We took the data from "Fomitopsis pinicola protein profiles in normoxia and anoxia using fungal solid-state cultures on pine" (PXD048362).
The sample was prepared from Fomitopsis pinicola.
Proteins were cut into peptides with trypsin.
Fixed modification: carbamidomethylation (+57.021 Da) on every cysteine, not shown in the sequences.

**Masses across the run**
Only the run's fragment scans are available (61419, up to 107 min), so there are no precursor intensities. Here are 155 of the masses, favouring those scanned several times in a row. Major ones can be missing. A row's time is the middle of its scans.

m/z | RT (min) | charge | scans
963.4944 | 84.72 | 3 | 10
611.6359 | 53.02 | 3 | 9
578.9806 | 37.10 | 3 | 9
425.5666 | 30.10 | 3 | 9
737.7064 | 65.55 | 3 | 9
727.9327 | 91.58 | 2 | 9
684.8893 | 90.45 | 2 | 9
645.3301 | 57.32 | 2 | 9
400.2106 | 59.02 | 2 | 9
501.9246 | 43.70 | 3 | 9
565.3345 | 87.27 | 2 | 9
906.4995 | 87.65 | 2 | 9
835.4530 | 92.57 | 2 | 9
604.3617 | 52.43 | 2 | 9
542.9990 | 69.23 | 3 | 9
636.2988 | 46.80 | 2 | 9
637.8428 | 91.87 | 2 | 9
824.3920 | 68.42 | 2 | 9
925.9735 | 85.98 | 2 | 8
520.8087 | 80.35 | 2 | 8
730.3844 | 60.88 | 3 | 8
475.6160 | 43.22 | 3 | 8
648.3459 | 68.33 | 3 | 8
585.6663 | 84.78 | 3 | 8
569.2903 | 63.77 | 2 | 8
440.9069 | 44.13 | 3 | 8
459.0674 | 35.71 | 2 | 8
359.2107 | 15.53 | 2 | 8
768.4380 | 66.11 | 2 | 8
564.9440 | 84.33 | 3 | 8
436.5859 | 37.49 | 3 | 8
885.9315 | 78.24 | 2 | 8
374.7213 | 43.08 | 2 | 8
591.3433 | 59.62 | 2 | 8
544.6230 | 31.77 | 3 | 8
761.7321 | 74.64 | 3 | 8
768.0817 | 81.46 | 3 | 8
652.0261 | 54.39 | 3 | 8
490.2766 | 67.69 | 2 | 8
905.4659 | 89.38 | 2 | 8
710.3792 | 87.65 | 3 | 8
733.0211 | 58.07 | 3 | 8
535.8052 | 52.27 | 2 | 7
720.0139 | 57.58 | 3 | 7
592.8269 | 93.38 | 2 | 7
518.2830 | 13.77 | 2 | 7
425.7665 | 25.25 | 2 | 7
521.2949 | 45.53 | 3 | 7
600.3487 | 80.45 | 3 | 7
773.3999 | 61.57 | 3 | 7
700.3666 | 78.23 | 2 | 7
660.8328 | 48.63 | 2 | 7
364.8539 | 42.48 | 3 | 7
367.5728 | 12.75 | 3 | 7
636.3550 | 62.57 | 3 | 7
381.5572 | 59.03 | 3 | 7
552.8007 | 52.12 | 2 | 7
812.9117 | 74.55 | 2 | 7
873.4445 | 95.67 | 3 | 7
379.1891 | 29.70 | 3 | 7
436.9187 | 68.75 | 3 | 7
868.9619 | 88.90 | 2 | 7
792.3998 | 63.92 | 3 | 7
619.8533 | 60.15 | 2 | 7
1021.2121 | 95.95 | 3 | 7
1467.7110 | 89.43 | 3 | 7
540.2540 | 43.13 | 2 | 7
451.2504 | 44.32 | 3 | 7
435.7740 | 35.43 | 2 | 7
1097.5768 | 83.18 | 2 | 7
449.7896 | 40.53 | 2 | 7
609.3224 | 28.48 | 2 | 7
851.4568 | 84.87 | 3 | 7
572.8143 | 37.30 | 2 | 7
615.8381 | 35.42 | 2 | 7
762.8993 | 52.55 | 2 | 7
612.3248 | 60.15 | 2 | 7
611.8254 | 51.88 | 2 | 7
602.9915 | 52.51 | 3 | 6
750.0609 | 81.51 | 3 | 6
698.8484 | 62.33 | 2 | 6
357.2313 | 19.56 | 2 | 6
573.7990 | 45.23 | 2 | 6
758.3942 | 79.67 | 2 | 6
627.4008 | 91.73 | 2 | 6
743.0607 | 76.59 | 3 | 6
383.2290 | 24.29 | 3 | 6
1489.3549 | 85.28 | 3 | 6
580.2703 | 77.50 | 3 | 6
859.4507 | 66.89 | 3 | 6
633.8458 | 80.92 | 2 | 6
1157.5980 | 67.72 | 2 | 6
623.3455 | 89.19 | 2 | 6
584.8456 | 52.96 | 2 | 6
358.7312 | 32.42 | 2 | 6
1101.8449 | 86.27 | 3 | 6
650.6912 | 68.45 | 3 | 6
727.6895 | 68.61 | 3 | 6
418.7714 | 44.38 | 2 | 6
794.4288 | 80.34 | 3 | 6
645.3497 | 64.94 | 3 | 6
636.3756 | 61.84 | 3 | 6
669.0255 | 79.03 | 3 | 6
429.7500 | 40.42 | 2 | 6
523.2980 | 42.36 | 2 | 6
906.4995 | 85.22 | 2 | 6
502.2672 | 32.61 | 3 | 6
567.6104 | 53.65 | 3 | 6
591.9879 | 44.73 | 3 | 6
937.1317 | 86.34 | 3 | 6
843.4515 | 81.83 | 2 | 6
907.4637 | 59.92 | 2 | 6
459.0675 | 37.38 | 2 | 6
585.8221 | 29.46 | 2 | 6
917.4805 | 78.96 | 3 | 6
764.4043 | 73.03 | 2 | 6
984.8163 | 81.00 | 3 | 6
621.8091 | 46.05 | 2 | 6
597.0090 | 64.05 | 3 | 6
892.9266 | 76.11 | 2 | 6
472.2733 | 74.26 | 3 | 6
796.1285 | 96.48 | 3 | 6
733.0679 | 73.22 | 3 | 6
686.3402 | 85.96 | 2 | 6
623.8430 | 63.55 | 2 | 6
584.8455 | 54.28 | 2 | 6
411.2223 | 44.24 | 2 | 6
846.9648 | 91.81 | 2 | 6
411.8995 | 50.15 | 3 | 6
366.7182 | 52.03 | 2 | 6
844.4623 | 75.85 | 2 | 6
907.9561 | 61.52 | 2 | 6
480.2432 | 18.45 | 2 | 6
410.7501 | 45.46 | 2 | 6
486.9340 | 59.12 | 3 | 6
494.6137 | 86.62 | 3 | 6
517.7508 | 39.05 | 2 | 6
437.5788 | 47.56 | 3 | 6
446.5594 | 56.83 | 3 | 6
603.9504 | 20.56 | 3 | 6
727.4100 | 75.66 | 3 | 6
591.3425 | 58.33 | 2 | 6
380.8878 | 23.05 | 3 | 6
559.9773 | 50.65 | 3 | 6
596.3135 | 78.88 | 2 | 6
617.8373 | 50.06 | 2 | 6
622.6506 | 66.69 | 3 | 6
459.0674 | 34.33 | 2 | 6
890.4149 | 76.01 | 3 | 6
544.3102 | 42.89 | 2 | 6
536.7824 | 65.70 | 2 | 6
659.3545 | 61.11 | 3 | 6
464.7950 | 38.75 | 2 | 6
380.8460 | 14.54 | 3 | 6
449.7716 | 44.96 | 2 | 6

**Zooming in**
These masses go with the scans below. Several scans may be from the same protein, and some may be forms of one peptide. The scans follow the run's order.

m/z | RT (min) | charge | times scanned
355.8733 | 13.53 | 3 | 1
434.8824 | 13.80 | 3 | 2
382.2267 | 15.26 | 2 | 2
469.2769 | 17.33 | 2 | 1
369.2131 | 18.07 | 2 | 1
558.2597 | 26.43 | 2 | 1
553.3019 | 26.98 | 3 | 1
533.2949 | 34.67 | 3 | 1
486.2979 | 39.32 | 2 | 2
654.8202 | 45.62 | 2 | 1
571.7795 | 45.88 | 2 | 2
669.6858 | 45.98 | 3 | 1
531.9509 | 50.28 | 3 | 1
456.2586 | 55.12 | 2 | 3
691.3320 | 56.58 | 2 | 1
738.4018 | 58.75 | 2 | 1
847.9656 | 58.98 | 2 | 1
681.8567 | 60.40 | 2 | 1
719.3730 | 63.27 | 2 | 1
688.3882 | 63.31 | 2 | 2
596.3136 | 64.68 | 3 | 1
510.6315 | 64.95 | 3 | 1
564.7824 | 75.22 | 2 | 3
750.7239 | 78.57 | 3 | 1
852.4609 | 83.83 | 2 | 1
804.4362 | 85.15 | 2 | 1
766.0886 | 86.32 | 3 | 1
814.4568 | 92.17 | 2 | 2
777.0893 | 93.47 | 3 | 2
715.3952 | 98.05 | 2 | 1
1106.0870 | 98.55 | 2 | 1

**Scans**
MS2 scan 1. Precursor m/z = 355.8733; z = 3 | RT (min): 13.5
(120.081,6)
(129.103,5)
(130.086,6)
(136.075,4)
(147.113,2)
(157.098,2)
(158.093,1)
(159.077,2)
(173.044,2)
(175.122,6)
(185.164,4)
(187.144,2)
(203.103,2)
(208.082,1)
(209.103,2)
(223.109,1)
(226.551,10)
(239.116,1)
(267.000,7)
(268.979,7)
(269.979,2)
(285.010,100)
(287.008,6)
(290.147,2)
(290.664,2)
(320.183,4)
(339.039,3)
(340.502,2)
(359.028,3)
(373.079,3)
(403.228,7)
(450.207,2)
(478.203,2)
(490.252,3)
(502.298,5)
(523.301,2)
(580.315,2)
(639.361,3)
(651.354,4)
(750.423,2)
Peptide candidates:
* TTIVAGPAHAK: good
Source protein: Uncharacterized protein (FOMPIDRAFT_1032485, S8DSR7, Fomitopsis schrenkii)
Labelled peaks: 147.113 -> y1; 523.301 -> y5; 580.315 -> y6; 290.664 -> y6 2+; 651.354 -> y7; 750.423 -> y8; 203.103 -> b2; 129.103 -> y1-H2O; 130.086 -> y1-NH3

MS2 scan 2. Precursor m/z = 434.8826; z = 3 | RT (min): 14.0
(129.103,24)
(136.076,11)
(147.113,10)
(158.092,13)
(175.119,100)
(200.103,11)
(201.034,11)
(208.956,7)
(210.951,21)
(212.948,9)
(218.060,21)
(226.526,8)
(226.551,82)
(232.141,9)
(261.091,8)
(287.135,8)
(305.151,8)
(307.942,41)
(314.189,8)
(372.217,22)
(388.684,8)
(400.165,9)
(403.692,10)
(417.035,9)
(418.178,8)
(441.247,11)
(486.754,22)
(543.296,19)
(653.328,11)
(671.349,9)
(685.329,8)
Peptide candidates:
* GCINDANNIRR: good
Source protein: Peptidase C14 caspase domain-containing protein (FOMPIDRAFT_1168066, S8DXS7, Fomitopsis schrenkii)
Labelled peaks: 175.119 -> y1; 372.217 -> y6 2+; 486.754 -> y8 2+; 543.296 -> y9 2+; 218.060 -> b2; 158.092 -> y1-NH3

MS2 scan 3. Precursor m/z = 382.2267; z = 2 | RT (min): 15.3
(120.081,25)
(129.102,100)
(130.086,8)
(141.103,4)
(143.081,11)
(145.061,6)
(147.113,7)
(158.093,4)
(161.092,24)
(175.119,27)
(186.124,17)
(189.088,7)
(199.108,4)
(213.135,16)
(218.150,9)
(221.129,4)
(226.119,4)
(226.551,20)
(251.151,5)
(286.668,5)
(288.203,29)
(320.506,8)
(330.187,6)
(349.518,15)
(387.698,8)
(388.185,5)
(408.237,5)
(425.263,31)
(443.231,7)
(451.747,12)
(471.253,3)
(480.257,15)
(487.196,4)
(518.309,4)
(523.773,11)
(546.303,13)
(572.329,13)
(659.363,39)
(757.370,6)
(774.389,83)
Peptide candidates: unidentified

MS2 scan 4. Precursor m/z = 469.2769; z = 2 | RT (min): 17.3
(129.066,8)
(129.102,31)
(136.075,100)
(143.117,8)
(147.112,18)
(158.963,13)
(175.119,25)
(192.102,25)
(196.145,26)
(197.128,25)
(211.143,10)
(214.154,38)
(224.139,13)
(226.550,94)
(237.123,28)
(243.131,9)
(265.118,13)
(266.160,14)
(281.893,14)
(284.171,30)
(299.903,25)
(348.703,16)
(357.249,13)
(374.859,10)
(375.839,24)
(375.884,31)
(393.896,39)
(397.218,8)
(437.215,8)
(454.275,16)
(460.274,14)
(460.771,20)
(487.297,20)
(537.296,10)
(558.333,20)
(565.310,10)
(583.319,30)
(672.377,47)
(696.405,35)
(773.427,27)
Peptide candidates:
* QIIEAVHK: firm
Source protein: Uncharacterized protein (FOMPIDRAFT_1032485, S8DSR7, Fomitopsis schrenkii)
Labelled peaks: 147.112 -> y1; 284.171 -> y2; 454.275 -> y4; 583.319 -> y5; 696.405 -> y6; 348.703 -> y6 2+; 129.102 -> y1-H2O; 266.160 -> y2-H2O; 565.310 -> y5-H2O; 224.139 -> b2-H2O; 537.296 -> b5-H2O; 773.427 -> b7-H2O; 214.154 -> a2; 460.274 -> parent-H2O 2+; 437.215 -> internal EAVH

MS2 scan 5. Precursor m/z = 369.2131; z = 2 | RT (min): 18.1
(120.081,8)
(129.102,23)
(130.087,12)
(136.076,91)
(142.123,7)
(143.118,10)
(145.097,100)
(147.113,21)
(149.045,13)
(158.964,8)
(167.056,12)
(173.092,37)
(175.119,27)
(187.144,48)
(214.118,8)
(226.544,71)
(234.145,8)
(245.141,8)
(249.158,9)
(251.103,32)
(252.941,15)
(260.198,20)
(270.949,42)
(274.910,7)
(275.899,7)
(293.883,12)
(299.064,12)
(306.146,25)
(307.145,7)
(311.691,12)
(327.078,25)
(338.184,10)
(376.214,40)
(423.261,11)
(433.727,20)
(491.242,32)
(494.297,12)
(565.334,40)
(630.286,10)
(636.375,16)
Peptide candidates:
* TAAAYIK: firm
Source protein: Uncharacterized protein (FOMPIDRAFT_1032485, S8DSR7, Fomitopsis schrenkii)
Labelled peaks: 147.113 -> y1; 260.198 -> y2; 423.261 -> y3; 494.297 -> y4; 565.334 -> y5; 636.375 -> y6; 173.092 -> b2; 129.102 -> y1-H2O; 130.087 -> y1-NH3; 145.097 -> a2; 214.118 -> internal AAA; 306.146 -> internal AAY; 136.076 -> immonium Y

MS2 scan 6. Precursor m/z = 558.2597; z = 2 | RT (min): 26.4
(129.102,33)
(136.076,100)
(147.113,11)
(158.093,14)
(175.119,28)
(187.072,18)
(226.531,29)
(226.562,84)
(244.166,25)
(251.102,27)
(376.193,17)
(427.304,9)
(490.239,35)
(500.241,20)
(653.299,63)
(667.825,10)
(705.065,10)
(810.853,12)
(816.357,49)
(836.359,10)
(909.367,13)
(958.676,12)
Peptide candidates:
* EGLYYNGGSR: firm
Source protein: Uncharacterized protein (FOMPIDRAFT_1032485, S8DSR7, Fomitopsis schrenkii)
Labelled peaks: 175.119 -> y1; 376.193 -> y4; 490.239 -> y5; 653.299 -> y6; 816.357 -> y7; 187.072 -> b2; 158.093 -> y1-NH3; 836.359 -> b8-H2O; 136.076 -> immonium Y

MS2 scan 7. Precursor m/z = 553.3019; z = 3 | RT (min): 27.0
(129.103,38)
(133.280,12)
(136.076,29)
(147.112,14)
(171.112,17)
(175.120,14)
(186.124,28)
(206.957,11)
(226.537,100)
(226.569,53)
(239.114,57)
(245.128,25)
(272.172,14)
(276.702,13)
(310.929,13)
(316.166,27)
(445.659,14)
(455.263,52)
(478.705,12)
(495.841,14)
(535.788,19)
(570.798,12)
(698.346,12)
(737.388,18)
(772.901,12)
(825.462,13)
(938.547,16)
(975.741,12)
Peptide candidates:
* LGEGTYVINKQPPNK: good
Source protein: ferroxidase (FOMPIDRAFT_1114097, S8G1E6, Fomitopsis schrenkii)
Labelled peaks: 147.112 -> y1; 455.263 -> y4; 825.462 -> y7; 938.547 -> y8; 772.901 -> y14 2+; 171.112 -> b2; 129.103 -> y1-H2O; 136.076 -> immonium Y

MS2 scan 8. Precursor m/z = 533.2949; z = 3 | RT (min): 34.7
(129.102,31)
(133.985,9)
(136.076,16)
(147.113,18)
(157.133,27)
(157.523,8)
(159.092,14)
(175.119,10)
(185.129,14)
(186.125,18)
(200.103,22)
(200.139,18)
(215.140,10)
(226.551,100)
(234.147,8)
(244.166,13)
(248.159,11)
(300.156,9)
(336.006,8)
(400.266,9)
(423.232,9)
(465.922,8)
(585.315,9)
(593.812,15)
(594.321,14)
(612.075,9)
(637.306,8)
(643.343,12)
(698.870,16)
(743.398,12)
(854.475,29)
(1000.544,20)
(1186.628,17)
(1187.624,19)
Peptide candidates:
* IAQVWDDEKLRPK: firm
Source protein: Uncharacterized protein (FOMPIDRAFT_1032485, S8DSR7, Fomitopsis schrenkii)
Labelled peaks: 147.113 -> y1; 244.166 -> y2; 400.266 -> y3; 1000.544 -> y8; 1186.628 -> y9; 593.812 -> y9 2+; 643.343 -> y10 2+; 185.129 -> b2; 129.102 -> y1-H2O; 698.870 -> y11-NH3 2+; 157.133 -> a2; 159.092 -> immonium W; 1187.624 -> y9 iso1

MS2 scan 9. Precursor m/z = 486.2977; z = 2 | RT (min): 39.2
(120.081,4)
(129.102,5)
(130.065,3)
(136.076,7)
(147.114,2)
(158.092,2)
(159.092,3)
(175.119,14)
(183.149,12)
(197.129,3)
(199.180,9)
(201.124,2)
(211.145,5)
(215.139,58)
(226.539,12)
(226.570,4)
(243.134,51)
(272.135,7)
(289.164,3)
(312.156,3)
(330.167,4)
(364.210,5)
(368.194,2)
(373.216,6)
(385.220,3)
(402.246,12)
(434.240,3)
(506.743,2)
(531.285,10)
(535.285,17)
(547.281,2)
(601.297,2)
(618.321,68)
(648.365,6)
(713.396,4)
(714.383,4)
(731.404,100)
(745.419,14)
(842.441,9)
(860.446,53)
Peptide candidates:
* LIPLTSATR: good
Source protein: Uncharacterized protein (FOMPIDRAFT_1032485, S8DSR7, Fomitopsis schrenkii)
Labelled peaks: 175.119 -> y1; 434.240 -> y4; 535.285 -> y5; 648.365 -> y6; 745.419 -> y7; 373.216 -> y7 2+; 158.092 -> y1-NH3; 364.210 -> y7-H2O 2+; 199.180 -> a2

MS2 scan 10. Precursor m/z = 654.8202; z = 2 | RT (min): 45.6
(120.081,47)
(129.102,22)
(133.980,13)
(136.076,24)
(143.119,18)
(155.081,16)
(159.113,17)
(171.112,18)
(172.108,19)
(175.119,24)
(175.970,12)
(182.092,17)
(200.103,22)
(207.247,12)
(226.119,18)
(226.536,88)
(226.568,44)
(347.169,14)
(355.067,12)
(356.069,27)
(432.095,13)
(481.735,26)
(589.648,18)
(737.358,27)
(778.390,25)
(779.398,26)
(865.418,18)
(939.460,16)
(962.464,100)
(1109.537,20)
Peptide candidates:
* QAFPQFAEQSR: firm
Source protein: Ubiquitin carboxyl-terminal hydrolase (FOMPIDRAFT_1024471, S8FKS9, Fomitopsis schrenkii)
Labelled peaks: 175.119 -> y1; 737.358 -> y6; 865.418 -> y7; 962.464 -> y8; 481.735 -> y8 2+; 1109.537 -> y9; 200.103 -> b2; 347.169 -> b3; 182.092 -> b2-H2O; 172.108 -> a2; 226.119 -> internal PQ; 120.081 -> immonium F

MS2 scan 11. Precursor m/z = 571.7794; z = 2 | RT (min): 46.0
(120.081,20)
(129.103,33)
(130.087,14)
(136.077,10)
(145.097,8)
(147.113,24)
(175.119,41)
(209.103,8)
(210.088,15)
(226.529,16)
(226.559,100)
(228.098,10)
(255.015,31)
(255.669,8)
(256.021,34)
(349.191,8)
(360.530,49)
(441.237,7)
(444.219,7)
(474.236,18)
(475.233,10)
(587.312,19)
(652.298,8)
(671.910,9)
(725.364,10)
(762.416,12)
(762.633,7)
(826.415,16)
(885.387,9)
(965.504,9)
Peptide candidates: unassigned

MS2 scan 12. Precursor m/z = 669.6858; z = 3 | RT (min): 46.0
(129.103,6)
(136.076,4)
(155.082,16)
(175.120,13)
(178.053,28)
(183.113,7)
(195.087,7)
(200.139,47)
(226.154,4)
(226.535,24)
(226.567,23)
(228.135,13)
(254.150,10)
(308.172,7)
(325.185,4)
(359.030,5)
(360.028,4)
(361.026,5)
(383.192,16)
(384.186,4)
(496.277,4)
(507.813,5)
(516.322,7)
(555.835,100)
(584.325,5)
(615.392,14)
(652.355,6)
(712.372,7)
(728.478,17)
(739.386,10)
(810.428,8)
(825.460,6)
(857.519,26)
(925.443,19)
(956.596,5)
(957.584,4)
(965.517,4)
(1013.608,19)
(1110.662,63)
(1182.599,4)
Peptide candidates:
* GHILYQLASVDASGSPHVR: firm
Source protein: Pyridoxamine 5'-phosphate oxidase Alr4036 family FMN-binding domain-containing protein (FOMPIDRAFT_1042770, S8E380, Fomitopsis schrenkii)
Labelled peaks: 175.120 -> y1; 652.355 -> y6; 739.386 -> y7; 810.428 -> y8; 925.443 -> y9; 1182.599 -> y12; 195.087 -> b2; 308.172 -> b3; 584.325 -> b5; 712.372 -> b6; 825.460 -> b7; 965.517 -> b9-H2O; 136.076 -> immonium Y

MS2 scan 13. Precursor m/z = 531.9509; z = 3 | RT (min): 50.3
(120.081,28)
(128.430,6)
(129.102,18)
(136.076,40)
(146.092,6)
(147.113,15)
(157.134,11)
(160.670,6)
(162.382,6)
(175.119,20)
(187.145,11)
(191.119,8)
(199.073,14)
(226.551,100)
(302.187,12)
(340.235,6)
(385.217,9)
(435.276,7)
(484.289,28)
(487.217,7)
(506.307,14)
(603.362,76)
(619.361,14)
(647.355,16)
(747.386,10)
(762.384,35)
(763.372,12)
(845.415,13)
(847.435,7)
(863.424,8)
Peptide candidates:
* RVEVYDTQPAFLR: firm
Source protein: Pyridoxamine 5'-phosphate oxidase Alr4036 family FMN-binding domain-containing protein (FOMPIDRAFT_1042770, S8E380, Fomitopsis schrenkii)
Labelled peaks: 175.119 -> y1; 435.276 -> y3; 506.307 -> y4; 603.362 -> y5; 302.187 -> y5 2+; 385.217 -> b3; 484.289 -> b4; 647.355 -> b5; 762.384 -> b6; 863.424 -> b7; 120.081 -> b2-NH3 2+; 845.415 -> b7-H2O; 619.361 -> a5; 136.076 -> immonium Y

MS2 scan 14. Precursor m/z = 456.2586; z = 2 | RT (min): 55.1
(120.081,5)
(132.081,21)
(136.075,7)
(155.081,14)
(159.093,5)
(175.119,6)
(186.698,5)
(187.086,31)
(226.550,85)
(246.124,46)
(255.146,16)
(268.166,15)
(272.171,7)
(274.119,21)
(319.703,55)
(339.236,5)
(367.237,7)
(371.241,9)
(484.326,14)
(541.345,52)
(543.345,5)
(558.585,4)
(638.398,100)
Peptide candidates:
* SWPGLVPR: firm
Source protein: Pyridoxamine 5'-phosphate oxidase Alr4036 family FMN-binding domain-containing protein (FOMPIDRAFT_1042770, S8E380, Fomitopsis schrenkii)
Labelled peaks: 175.119 -> y1; 272.171 -> y2; 371.241 -> y3; 484.326 -> y4; 541.345 -> y5; 638.398 -> y6; 319.703 -> y6 2+; 274.119 -> b2; 255.146 -> y2-NH3; 246.124 -> a2; 155.081 -> internal PG; 268.166 -> internal PGL; 367.237 -> internal PGLV; 159.093 -> immonium W

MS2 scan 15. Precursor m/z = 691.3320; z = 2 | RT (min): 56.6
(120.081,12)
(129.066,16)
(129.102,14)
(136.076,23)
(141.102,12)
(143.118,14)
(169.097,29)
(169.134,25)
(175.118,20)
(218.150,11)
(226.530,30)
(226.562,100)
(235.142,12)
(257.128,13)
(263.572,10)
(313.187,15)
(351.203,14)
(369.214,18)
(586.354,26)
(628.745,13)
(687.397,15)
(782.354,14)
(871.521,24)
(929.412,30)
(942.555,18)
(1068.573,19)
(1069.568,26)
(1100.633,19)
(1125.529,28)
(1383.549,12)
Peptide candidates:
* AGQPVFFGCDVGK: good
Source protein: Cysteine proteinase 1, mitochondrial (FOMPIDRAFT_149196, S8ELA0, Fomitopsis schrenkii)
Labelled peaks: 782.354 -> y7; 929.412 -> y8; 1125.529 -> y10; 129.066 -> b2; 257.128 -> b3; 129.102 -> y1-H2O; 120.081 -> immonium F

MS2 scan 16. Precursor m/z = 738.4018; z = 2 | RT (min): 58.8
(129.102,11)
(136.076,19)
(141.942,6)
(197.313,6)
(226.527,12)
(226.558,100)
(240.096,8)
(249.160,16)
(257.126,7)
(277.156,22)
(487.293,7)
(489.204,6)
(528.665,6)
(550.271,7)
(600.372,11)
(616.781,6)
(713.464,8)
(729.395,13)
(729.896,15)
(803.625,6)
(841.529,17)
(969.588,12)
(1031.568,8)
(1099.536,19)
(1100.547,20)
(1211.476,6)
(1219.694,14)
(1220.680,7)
Peptide candidates:
* QQSYQQLLVNVR: firm
Source protein: Peptidase C14 caspase domain-containing protein (FOMPIDRAFT_1168066, S8DXS7, Fomitopsis schrenkii)
Labelled peaks: 487.293 -> y4; 600.372 -> y5; 713.464 -> y6; 841.529 -> y7; 969.588 -> y8; 1219.694 -> y10; 257.126 -> b2; 240.096 -> b2-NH3; 489.204 -> b4-H2O; 729.395 -> parent-H2O 2+; 729.896 -> parent-NH3 2+; 136.076 -> immonium Y

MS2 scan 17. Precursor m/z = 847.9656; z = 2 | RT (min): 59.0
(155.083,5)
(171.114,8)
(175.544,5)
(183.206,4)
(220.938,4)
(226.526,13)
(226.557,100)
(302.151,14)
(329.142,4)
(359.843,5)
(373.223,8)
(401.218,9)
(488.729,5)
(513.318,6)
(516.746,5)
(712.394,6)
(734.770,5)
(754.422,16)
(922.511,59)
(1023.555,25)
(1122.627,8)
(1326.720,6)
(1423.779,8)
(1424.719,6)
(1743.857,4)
Peptide candidates:
* AVTPGFVTPAPGSPQLR: firm
Source protein: Uncharacterized protein (FOMPIDRAFT_1032485, S8DSR7, Fomitopsis schrenkii)
Labelled peaks: 513.318 -> y4; 754.422 -> y7; 922.511 -> y9; 1023.555 -> y10; 1122.627 -> y11; 1326.720 -> y13; 1423.779 -> y14; 712.394 -> y14 2+; 171.114 -> b2; 155.083 -> internal PG; 302.151 -> internal PGF; 401.218 -> internal PGFV

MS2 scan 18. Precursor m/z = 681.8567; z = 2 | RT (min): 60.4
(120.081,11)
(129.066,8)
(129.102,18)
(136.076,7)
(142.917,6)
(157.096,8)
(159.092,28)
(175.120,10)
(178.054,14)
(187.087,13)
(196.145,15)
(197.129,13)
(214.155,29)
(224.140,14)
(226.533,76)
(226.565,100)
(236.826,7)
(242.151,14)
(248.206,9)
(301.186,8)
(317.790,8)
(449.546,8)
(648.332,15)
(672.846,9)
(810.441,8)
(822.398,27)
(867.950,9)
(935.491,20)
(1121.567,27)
Peptide candidates:
* QIWLSSPYSGPK: good
Source protein: ferroxidase (FOMPIDRAFT_1114097, S8G1E6, Fomitopsis schrenkii)
Labelled peaks: 301.186 -> y3; 648.332 -> y6; 822.398 -> y8; 935.491 -> y9; 1121.567 -> y10; 242.151 -> b2; 129.102 -> y1-H2O; 224.140 -> b2-H2O; 214.155 -> a2; 672.846 -> parent-H2O 2+; 136.076 -> immonium Y; 159.092 -> immonium W

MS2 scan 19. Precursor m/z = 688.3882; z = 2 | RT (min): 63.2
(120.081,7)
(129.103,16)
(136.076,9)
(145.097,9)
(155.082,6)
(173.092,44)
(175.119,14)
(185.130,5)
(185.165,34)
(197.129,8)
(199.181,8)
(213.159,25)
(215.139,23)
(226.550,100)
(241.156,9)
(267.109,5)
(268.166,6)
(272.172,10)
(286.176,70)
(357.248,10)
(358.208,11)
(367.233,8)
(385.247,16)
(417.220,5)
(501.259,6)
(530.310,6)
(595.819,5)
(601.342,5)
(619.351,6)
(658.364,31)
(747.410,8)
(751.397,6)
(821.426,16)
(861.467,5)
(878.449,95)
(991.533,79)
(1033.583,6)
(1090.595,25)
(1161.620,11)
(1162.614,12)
Peptide candidates:
* TILGVYQQLNAR: good
Source protein: Protein NO VEIN C-terminal domain-containing protein (FOMPIDRAFT_1047848, S8ECZ0, Fomitopsis schrenkii)
Labelled peaks: 175.119 -> y1; 601.342 -> y5; 991.533 -> y8; 215.139 -> b2; 385.247 -> b4; 197.129 -> b2-H2O; 367.233 -> b4-H2O; 357.248 -> a4; 136.076 -> immonium Y

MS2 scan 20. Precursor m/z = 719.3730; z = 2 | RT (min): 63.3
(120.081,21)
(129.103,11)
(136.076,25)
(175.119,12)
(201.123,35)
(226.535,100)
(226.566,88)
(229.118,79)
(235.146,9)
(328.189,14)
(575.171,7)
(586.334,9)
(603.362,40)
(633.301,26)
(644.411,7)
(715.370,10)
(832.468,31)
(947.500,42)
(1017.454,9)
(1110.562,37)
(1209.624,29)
Against scan 13, this peptide measures about 156.10 Da lighter. Shared peaks include scan 13's y1 and y5. Shifted by that mass: scan 13's b3 to 229.118 (b2 here), b4 to 328.189 (b3 here).
Peptide candidates:
* VEVYDTQPAFLR: firm
Source protein: Pyridoxamine 5'-phosphate oxidase Alr4036 family FMN-binding domain-containing protein (FOMPIDRAFT_1042770, S8E380, Fomitopsis schrenkii)
Labelled peaks: 175.119 -> y1; 603.362 -> y5; 832.468 -> y7; 947.500 -> y8; 1110.562 -> y9; 1209.624 -> y10; 229.118 -> b2; 328.189 -> b3; 586.334 -> y5-NH3; 201.123 -> a2; 120.081 -> immonium F; 136.076 -> immonium Y

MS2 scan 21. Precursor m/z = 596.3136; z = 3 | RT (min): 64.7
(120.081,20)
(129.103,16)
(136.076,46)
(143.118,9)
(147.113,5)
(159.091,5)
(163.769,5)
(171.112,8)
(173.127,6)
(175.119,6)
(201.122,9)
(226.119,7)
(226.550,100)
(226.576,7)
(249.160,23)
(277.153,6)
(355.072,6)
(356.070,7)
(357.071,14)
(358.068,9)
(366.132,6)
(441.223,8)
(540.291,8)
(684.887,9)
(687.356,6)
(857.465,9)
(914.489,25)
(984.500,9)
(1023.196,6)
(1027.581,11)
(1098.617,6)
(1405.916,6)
Peptide candidates:
* YLNSGPGAIGGLFVHER: firm
Source protein: Kynureninase (BNA5, S8EM43, Fomitopsis schrenkii)
Labelled peaks: 175.119 -> y1; 441.223 -> y3; 540.291 -> y4; 687.356 -> y5; 857.465 -> y7; 914.489 -> y8; 1027.581 -> y9; 1098.617 -> y10; 277.153 -> b2; 249.160 -> a2; 143.118 -> internal IG-CO; 171.112 -> internal IG; 226.119 -> internal PGA; 120.081 -> immonium F; 136.076 -> immonium Y

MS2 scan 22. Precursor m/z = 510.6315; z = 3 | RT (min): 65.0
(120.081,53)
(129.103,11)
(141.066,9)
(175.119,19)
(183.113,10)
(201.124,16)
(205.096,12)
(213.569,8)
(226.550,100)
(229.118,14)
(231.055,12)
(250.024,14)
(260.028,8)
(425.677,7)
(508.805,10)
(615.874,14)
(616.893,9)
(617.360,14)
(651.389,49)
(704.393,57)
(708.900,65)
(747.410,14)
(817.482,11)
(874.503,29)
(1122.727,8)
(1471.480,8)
Peptide candidates:
* IDATLLRPYLAQR: firm
Source protein: Uncharacterized protein (FOMPIDRAFT_1028464, S8EEY8, Fomitopsis schrenkii)
Labelled peaks: 175.119 -> y1; 747.410 -> y6; 508.805 -> y8 2+; 615.874 -> y10 2+; 651.389 -> y11 2+; 708.900 -> y12 2+; 229.118 -> b2; 201.124 -> a2
Looks chimeric with: FGISESLLR (2+, m/z 511.29): 205.096 -> b2; 617.360 -> y5; 704.393 -> y6; 817.482 -> y7; 874.503 -> y8

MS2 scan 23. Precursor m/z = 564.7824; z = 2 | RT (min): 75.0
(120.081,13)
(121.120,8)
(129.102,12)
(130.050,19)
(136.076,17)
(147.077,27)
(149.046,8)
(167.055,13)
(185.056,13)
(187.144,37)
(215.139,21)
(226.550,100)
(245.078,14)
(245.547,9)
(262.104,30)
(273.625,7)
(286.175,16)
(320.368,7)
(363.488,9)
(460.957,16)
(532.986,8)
Peptide candidates: unassigned

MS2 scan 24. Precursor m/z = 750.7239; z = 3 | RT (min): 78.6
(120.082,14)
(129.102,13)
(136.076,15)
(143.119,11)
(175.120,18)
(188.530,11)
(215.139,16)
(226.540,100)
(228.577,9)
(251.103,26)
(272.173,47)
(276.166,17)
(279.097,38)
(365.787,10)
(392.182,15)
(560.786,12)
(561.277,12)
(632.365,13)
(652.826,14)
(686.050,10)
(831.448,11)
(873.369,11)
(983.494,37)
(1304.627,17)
Peptide candidates:
* DYLVTIGIAPSHPSTGFGYVR: good
Source protein: Uncharacterized protein (FOMPIDRAFT_1032485, S8DSR7, Fomitopsis schrenkii)
Labelled peaks: 175.120 -> y1; 983.494 -> y9; 560.786 -> y10 2+; 1304.627 -> y12; 652.826 -> y12 2+; 279.097 -> b2; 392.182 -> b3; 251.103 -> a2; 215.139 -> internal TI; 120.082 -> immonium F; 136.076 -> immonium Y

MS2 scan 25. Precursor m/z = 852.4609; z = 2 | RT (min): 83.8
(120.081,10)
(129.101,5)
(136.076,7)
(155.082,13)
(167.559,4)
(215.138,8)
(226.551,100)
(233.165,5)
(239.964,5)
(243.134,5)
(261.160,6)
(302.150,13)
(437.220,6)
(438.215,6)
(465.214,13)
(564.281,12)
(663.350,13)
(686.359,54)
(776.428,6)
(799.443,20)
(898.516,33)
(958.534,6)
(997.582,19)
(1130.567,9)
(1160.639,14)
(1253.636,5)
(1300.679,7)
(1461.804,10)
Peptide candidates:
* EIPGFYVVIPAGGAGTR: good
Source protein: Uncharacterized protein (FOMPIDRAFT_1032485, S8DSR7, Fomitopsis schrenkii)
Labelled peaks: 686.359 -> y8; 799.443 -> y9; 898.516 -> y10; 997.582 -> y11; 1160.639 -> y12; 1461.804 -> y15; 243.134 -> b2; 1300.679 -> b13; 215.138 -> a2; 155.082 -> internal PG; 302.150 -> internal PGF; 465.214 -> internal PGFY; 564.281 -> internal PGFYV; 663.350 -> internal PGFYVV; 120.081 -> immonium F; 136.076 -> immonium Y

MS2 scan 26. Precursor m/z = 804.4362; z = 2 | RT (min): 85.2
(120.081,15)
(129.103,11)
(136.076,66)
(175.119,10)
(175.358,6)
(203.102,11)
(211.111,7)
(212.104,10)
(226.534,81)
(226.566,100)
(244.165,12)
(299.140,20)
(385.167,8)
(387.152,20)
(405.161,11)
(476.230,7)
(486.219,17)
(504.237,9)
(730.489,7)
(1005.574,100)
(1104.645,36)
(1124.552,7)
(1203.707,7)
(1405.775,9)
Peptide candidates:
* TTDSVVPSTFLTALR: good
Source protein: Ubiquitin carboxyl-terminal hydrolase (FOMPIDRAFT_1024471, S8FKS9, Fomitopsis schrenkii)
Labelled peaks: 175.119 -> y1; 1005.574 -> y9; 1104.645 -> y10; 1203.707 -> y11; 1405.775 -> y13; 203.102 -> b2; 405.161 -> b4; 504.237 -> b5; 387.152 -> b4-H2O; 486.219 -> b5-H2O; 120.081 -> immonium F

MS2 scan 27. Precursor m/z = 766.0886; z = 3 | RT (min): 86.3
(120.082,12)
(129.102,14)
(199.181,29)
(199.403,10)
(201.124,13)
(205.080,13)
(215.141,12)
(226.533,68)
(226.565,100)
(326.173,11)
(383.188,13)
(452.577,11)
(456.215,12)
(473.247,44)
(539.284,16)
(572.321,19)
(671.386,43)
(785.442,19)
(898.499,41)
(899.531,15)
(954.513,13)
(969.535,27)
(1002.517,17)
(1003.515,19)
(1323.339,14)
Peptide candidates:
* ILGDSSLVLTEQAAGGIVVPGSGR: good
Source protein: Uncharacterized protein (FOMPIDRAFT_1032485, S8DSR7, Fomitopsis schrenkii)
Labelled peaks: 473.247 -> y5; 572.321 -> y6; 671.386 -> y7; 898.499 -> y10; 969.535 -> y11; 785.442 -> b8; 456.215 -> y5-NH3; 199.181 -> a2

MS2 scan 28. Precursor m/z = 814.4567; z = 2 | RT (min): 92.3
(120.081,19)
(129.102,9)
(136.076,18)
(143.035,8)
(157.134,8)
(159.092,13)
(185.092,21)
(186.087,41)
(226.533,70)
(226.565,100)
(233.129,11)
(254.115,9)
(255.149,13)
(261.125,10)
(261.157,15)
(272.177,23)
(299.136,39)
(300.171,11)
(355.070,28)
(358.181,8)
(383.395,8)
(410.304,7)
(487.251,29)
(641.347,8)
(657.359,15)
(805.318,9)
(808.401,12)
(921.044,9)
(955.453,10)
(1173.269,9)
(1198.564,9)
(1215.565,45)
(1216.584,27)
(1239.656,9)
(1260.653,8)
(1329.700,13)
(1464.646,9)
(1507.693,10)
Peptide candidates:
* WLTALTTALGLPENK: good
Source protein: Pyridoxamine 5'-phosphate oxidase Alr4036 family FMN-binding domain-containing protein (FOMPIDRAFT_1042770, S8E380, Fomitopsis schrenkii)
Labelled peaks: 261.157 -> y2; 487.251 -> y4; 657.359 -> y6; 300.171 -> b2; 129.102 -> y1-H2O; 272.177 -> a2; 159.092 -> immonium W

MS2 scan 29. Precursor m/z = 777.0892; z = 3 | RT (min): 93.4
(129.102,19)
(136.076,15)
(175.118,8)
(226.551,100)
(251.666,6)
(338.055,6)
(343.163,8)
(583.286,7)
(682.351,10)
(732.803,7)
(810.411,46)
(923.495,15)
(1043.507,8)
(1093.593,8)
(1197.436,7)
Peptide candidates:
* IKEPNLAAEAAQGLLGAVSSYAR: good
Source protein: Peptidase C14 caspase domain-containing protein (FOMPIDRAFT_1168066, S8DXS7, Fomitopsis schrenkii)
Labelled peaks: 175.118 -> y1; 583.286 -> y5; 682.351 -> y6; 810.411 -> y8; 923.495 -> y9; 1093.593 -> y11; 343.163 -> internal AAEA; 136.076 -> immonium Y

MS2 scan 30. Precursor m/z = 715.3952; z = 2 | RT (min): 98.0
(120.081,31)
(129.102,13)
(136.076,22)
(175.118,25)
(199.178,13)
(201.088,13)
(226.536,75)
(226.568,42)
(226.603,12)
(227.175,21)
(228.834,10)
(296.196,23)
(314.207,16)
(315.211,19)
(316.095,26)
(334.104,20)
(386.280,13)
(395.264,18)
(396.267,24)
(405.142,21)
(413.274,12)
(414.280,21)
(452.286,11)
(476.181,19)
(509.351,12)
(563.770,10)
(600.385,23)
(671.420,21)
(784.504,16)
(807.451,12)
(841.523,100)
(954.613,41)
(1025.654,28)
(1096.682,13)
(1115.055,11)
Peptide candidates:
* DSMAAIGLAAAVLAR: firm
Source protein: Uncharacterized protein (FOMPIDRAFT_1032485, S8DSR7, Fomitopsis schrenkii)
Labelled peaks: 175.118 -> y1; 600.385 -> y6; 671.420 -> y7; 784.504 -> y8; 841.523 -> y9; 954.613 -> y10; 1025.654 -> y11; 1096.682 -> y12; 334.104 -> b3; 405.142 -> b4; 476.181 -> b5; 316.095 -> b3-H2O

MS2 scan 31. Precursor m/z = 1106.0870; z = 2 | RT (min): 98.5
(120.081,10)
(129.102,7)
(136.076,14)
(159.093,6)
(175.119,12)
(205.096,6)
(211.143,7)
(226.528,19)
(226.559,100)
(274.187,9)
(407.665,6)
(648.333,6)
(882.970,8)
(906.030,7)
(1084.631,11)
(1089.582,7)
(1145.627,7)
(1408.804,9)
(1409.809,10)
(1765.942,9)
Peptide candidates:
* GFLEPDGSPNLPLLLSATDVR: good
Source protein: Pyridoxamine 5'-phosphate oxidase Alr4036 family FMN-binding domain-containing protein (FOMPIDRAFT_1042770, S8E380, Fomitopsis schrenkii)
Labelled peaks: 175.119 -> y1; 274.187 -> y2; 648.333 -> y6; 1084.631 -> y10; 1408.804 -> y13; 882.970 -> y17 2+; 205.096 -> b2; 120.081 -> immonium F; 1409.809 -> y13 iso1

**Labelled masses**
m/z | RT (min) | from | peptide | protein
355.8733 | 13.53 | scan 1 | TTIVAGPAHAK | Uncharacterized protein (S8DSR7)
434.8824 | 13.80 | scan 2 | GCINDANNIRR | Peptidase C14 caspase domain-containing protein (S8DXS7)
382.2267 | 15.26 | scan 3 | unlabelled | -
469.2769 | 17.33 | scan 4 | QIIEAVHK | Uncharacterized protein (S8DSR7)
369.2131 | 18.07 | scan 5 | TAAAYIK | Uncharacterized protein (S8DSR7)
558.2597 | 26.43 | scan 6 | EGLYYNGGSR | Uncharacterized protein (S8DSR7)
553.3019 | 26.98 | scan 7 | LGEGTYVINKQPPNK | ferroxidase (S8G1E6)
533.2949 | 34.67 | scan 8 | IAQVWDDEKLRPK | Uncharacterized protein (S8DSR7)
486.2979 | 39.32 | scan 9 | LIPLTSATR | Uncharacterized protein (S8DSR7)
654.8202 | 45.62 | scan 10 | QAFPQFAEQSR | Ubiquitin carboxyl-terminal hydrolase (S8FKS9)
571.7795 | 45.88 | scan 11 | unlabelled | -
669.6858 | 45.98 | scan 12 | GHILYQLASVDASGSPHVR | Pyridoxamine 5'-phosphate oxidase Alr4036 family FMN-binding domain-containing protein (S8E380)
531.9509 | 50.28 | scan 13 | RVEVYDTQPAFLR | Pyridoxamine 5'-phosphate oxidase Alr4036 family FMN-binding domain-containing protein (S8E380)
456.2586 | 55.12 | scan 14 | SWPGLVPR | Pyridoxamine 5'-phosphate oxidase Alr4036 family FMN-binding domain-containing protein (S8E380)
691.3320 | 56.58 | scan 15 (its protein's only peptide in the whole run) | AGQPVFFGCDVGK | Cysteine proteinase 1, mitochondrial (S8ELA0) (rests on one peptide)
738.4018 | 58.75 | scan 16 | QQSYQQLLVNVR | Peptidase C14 caspase domain-containing protein (S8DXS7)
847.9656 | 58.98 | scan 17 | AVTPGFVTPAPGSPQLR | Uncharacterized protein (S8DSR7)
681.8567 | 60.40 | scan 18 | QIWLSSPYSGPK | ferroxidase (S8G1E6)
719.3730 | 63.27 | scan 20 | VEVYDTQPAFLR | Pyridoxamine 5'-phosphate oxidase Alr4036 family FMN-binding domain-containing protein (S8E380)
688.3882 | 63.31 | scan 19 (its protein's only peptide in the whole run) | TILGVYQQLNAR | Protein NO VEIN C-terminal domain-containing protein (S8ECZ0) (rests on one peptide)
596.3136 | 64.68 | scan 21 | YLNSGPGAIGGLFVHER | BNA5
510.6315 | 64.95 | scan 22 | IDATLLRPYLAQR | Uncharacterized protein (S8EEY8)
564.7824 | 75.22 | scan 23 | unlabelled | -
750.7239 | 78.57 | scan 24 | DYLVTIGIAPSHPSTGFGYVR | Uncharacterized protein (S8DSR7)
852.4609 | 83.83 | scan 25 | EIPGFYVVIPAGGAGTR | Uncharacterized protein (S8DSR7)
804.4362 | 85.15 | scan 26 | TTDSVVPSTFLTALR | Ubiquitin carboxyl-terminal hydrolase (S8FKS9)
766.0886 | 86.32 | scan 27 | ILGDSSLVLTEQAAGGIVVPGSGR | Uncharacterized protein (S8DSR7)
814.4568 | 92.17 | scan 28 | WLTALTTALGLPENK | Pyridoxamine 5'-phosphate oxidase Alr4036 family FMN-binding domain-containing protein (S8E380)
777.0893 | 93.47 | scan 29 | IKEPNLAAEAAQGLLGAVSSYAR | Peptidase C14 caspase domain-containing protein (S8DXS7)
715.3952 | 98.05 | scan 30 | DSMAAIGLAAAVLAR | Uncharacterized protein (S8DSR7)
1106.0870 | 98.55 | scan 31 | GFLEPDGSPNLPLLLSATDVR | Pyridoxamine 5'-phosphate oxidase Alr4036 family FMN-binding domain-containing protein (S8E380)

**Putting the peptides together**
- Scans 1, 4, 5, 6, 8, 9, 17, 24, 25, 27 and 30: 11 peptides of Uncharacterized protein (FOMPIDRAFT_1032485, S8DSR7, Fomitopsis schrenkii). These scans cover residues 18-25, 53-79, 120-136, 167-186, 208-222, 258-278, 305-311, 347-359 and 418-441 of its 487 residues.
- Scans 2, 16 and 29: 3 peptides of Peptidase C14 caspase domain-containing protein (FOMPIDRAFT_1168066, S8DXS7, Fomitopsis schrenkii). These scans cover residues 40-50, 180-202 and 278-289 of its 316 residues.
- Scans 7 and 18: 2 peptides of ferroxidase (FOMPIDRAFT_1114097, S8G1E6, Fomitopsis schrenkii). These scans cover residues 118-144 of its 192 residues.
- Scans 10 and 26: 2 peptides of Ubiquitin carboxyl-terminal hydrolase (FOMPIDRAFT_1024471, S8FKS9, Fomitopsis schrenkii). These scans cover residues 155-180 of its 526 residues.
- Scans 12, 13, 14, 20, 28 and 31: 6 peptides of Pyridoxamine 5'-phosphate oxidase Alr4036 family FMN-binding domain-containing protein (FOMPIDRAFT_1042770, S8E380, Fomitopsis schrenkii). These scans cover residues 7-40, 46-66, 134-146 and 166-173 of its 232 residues.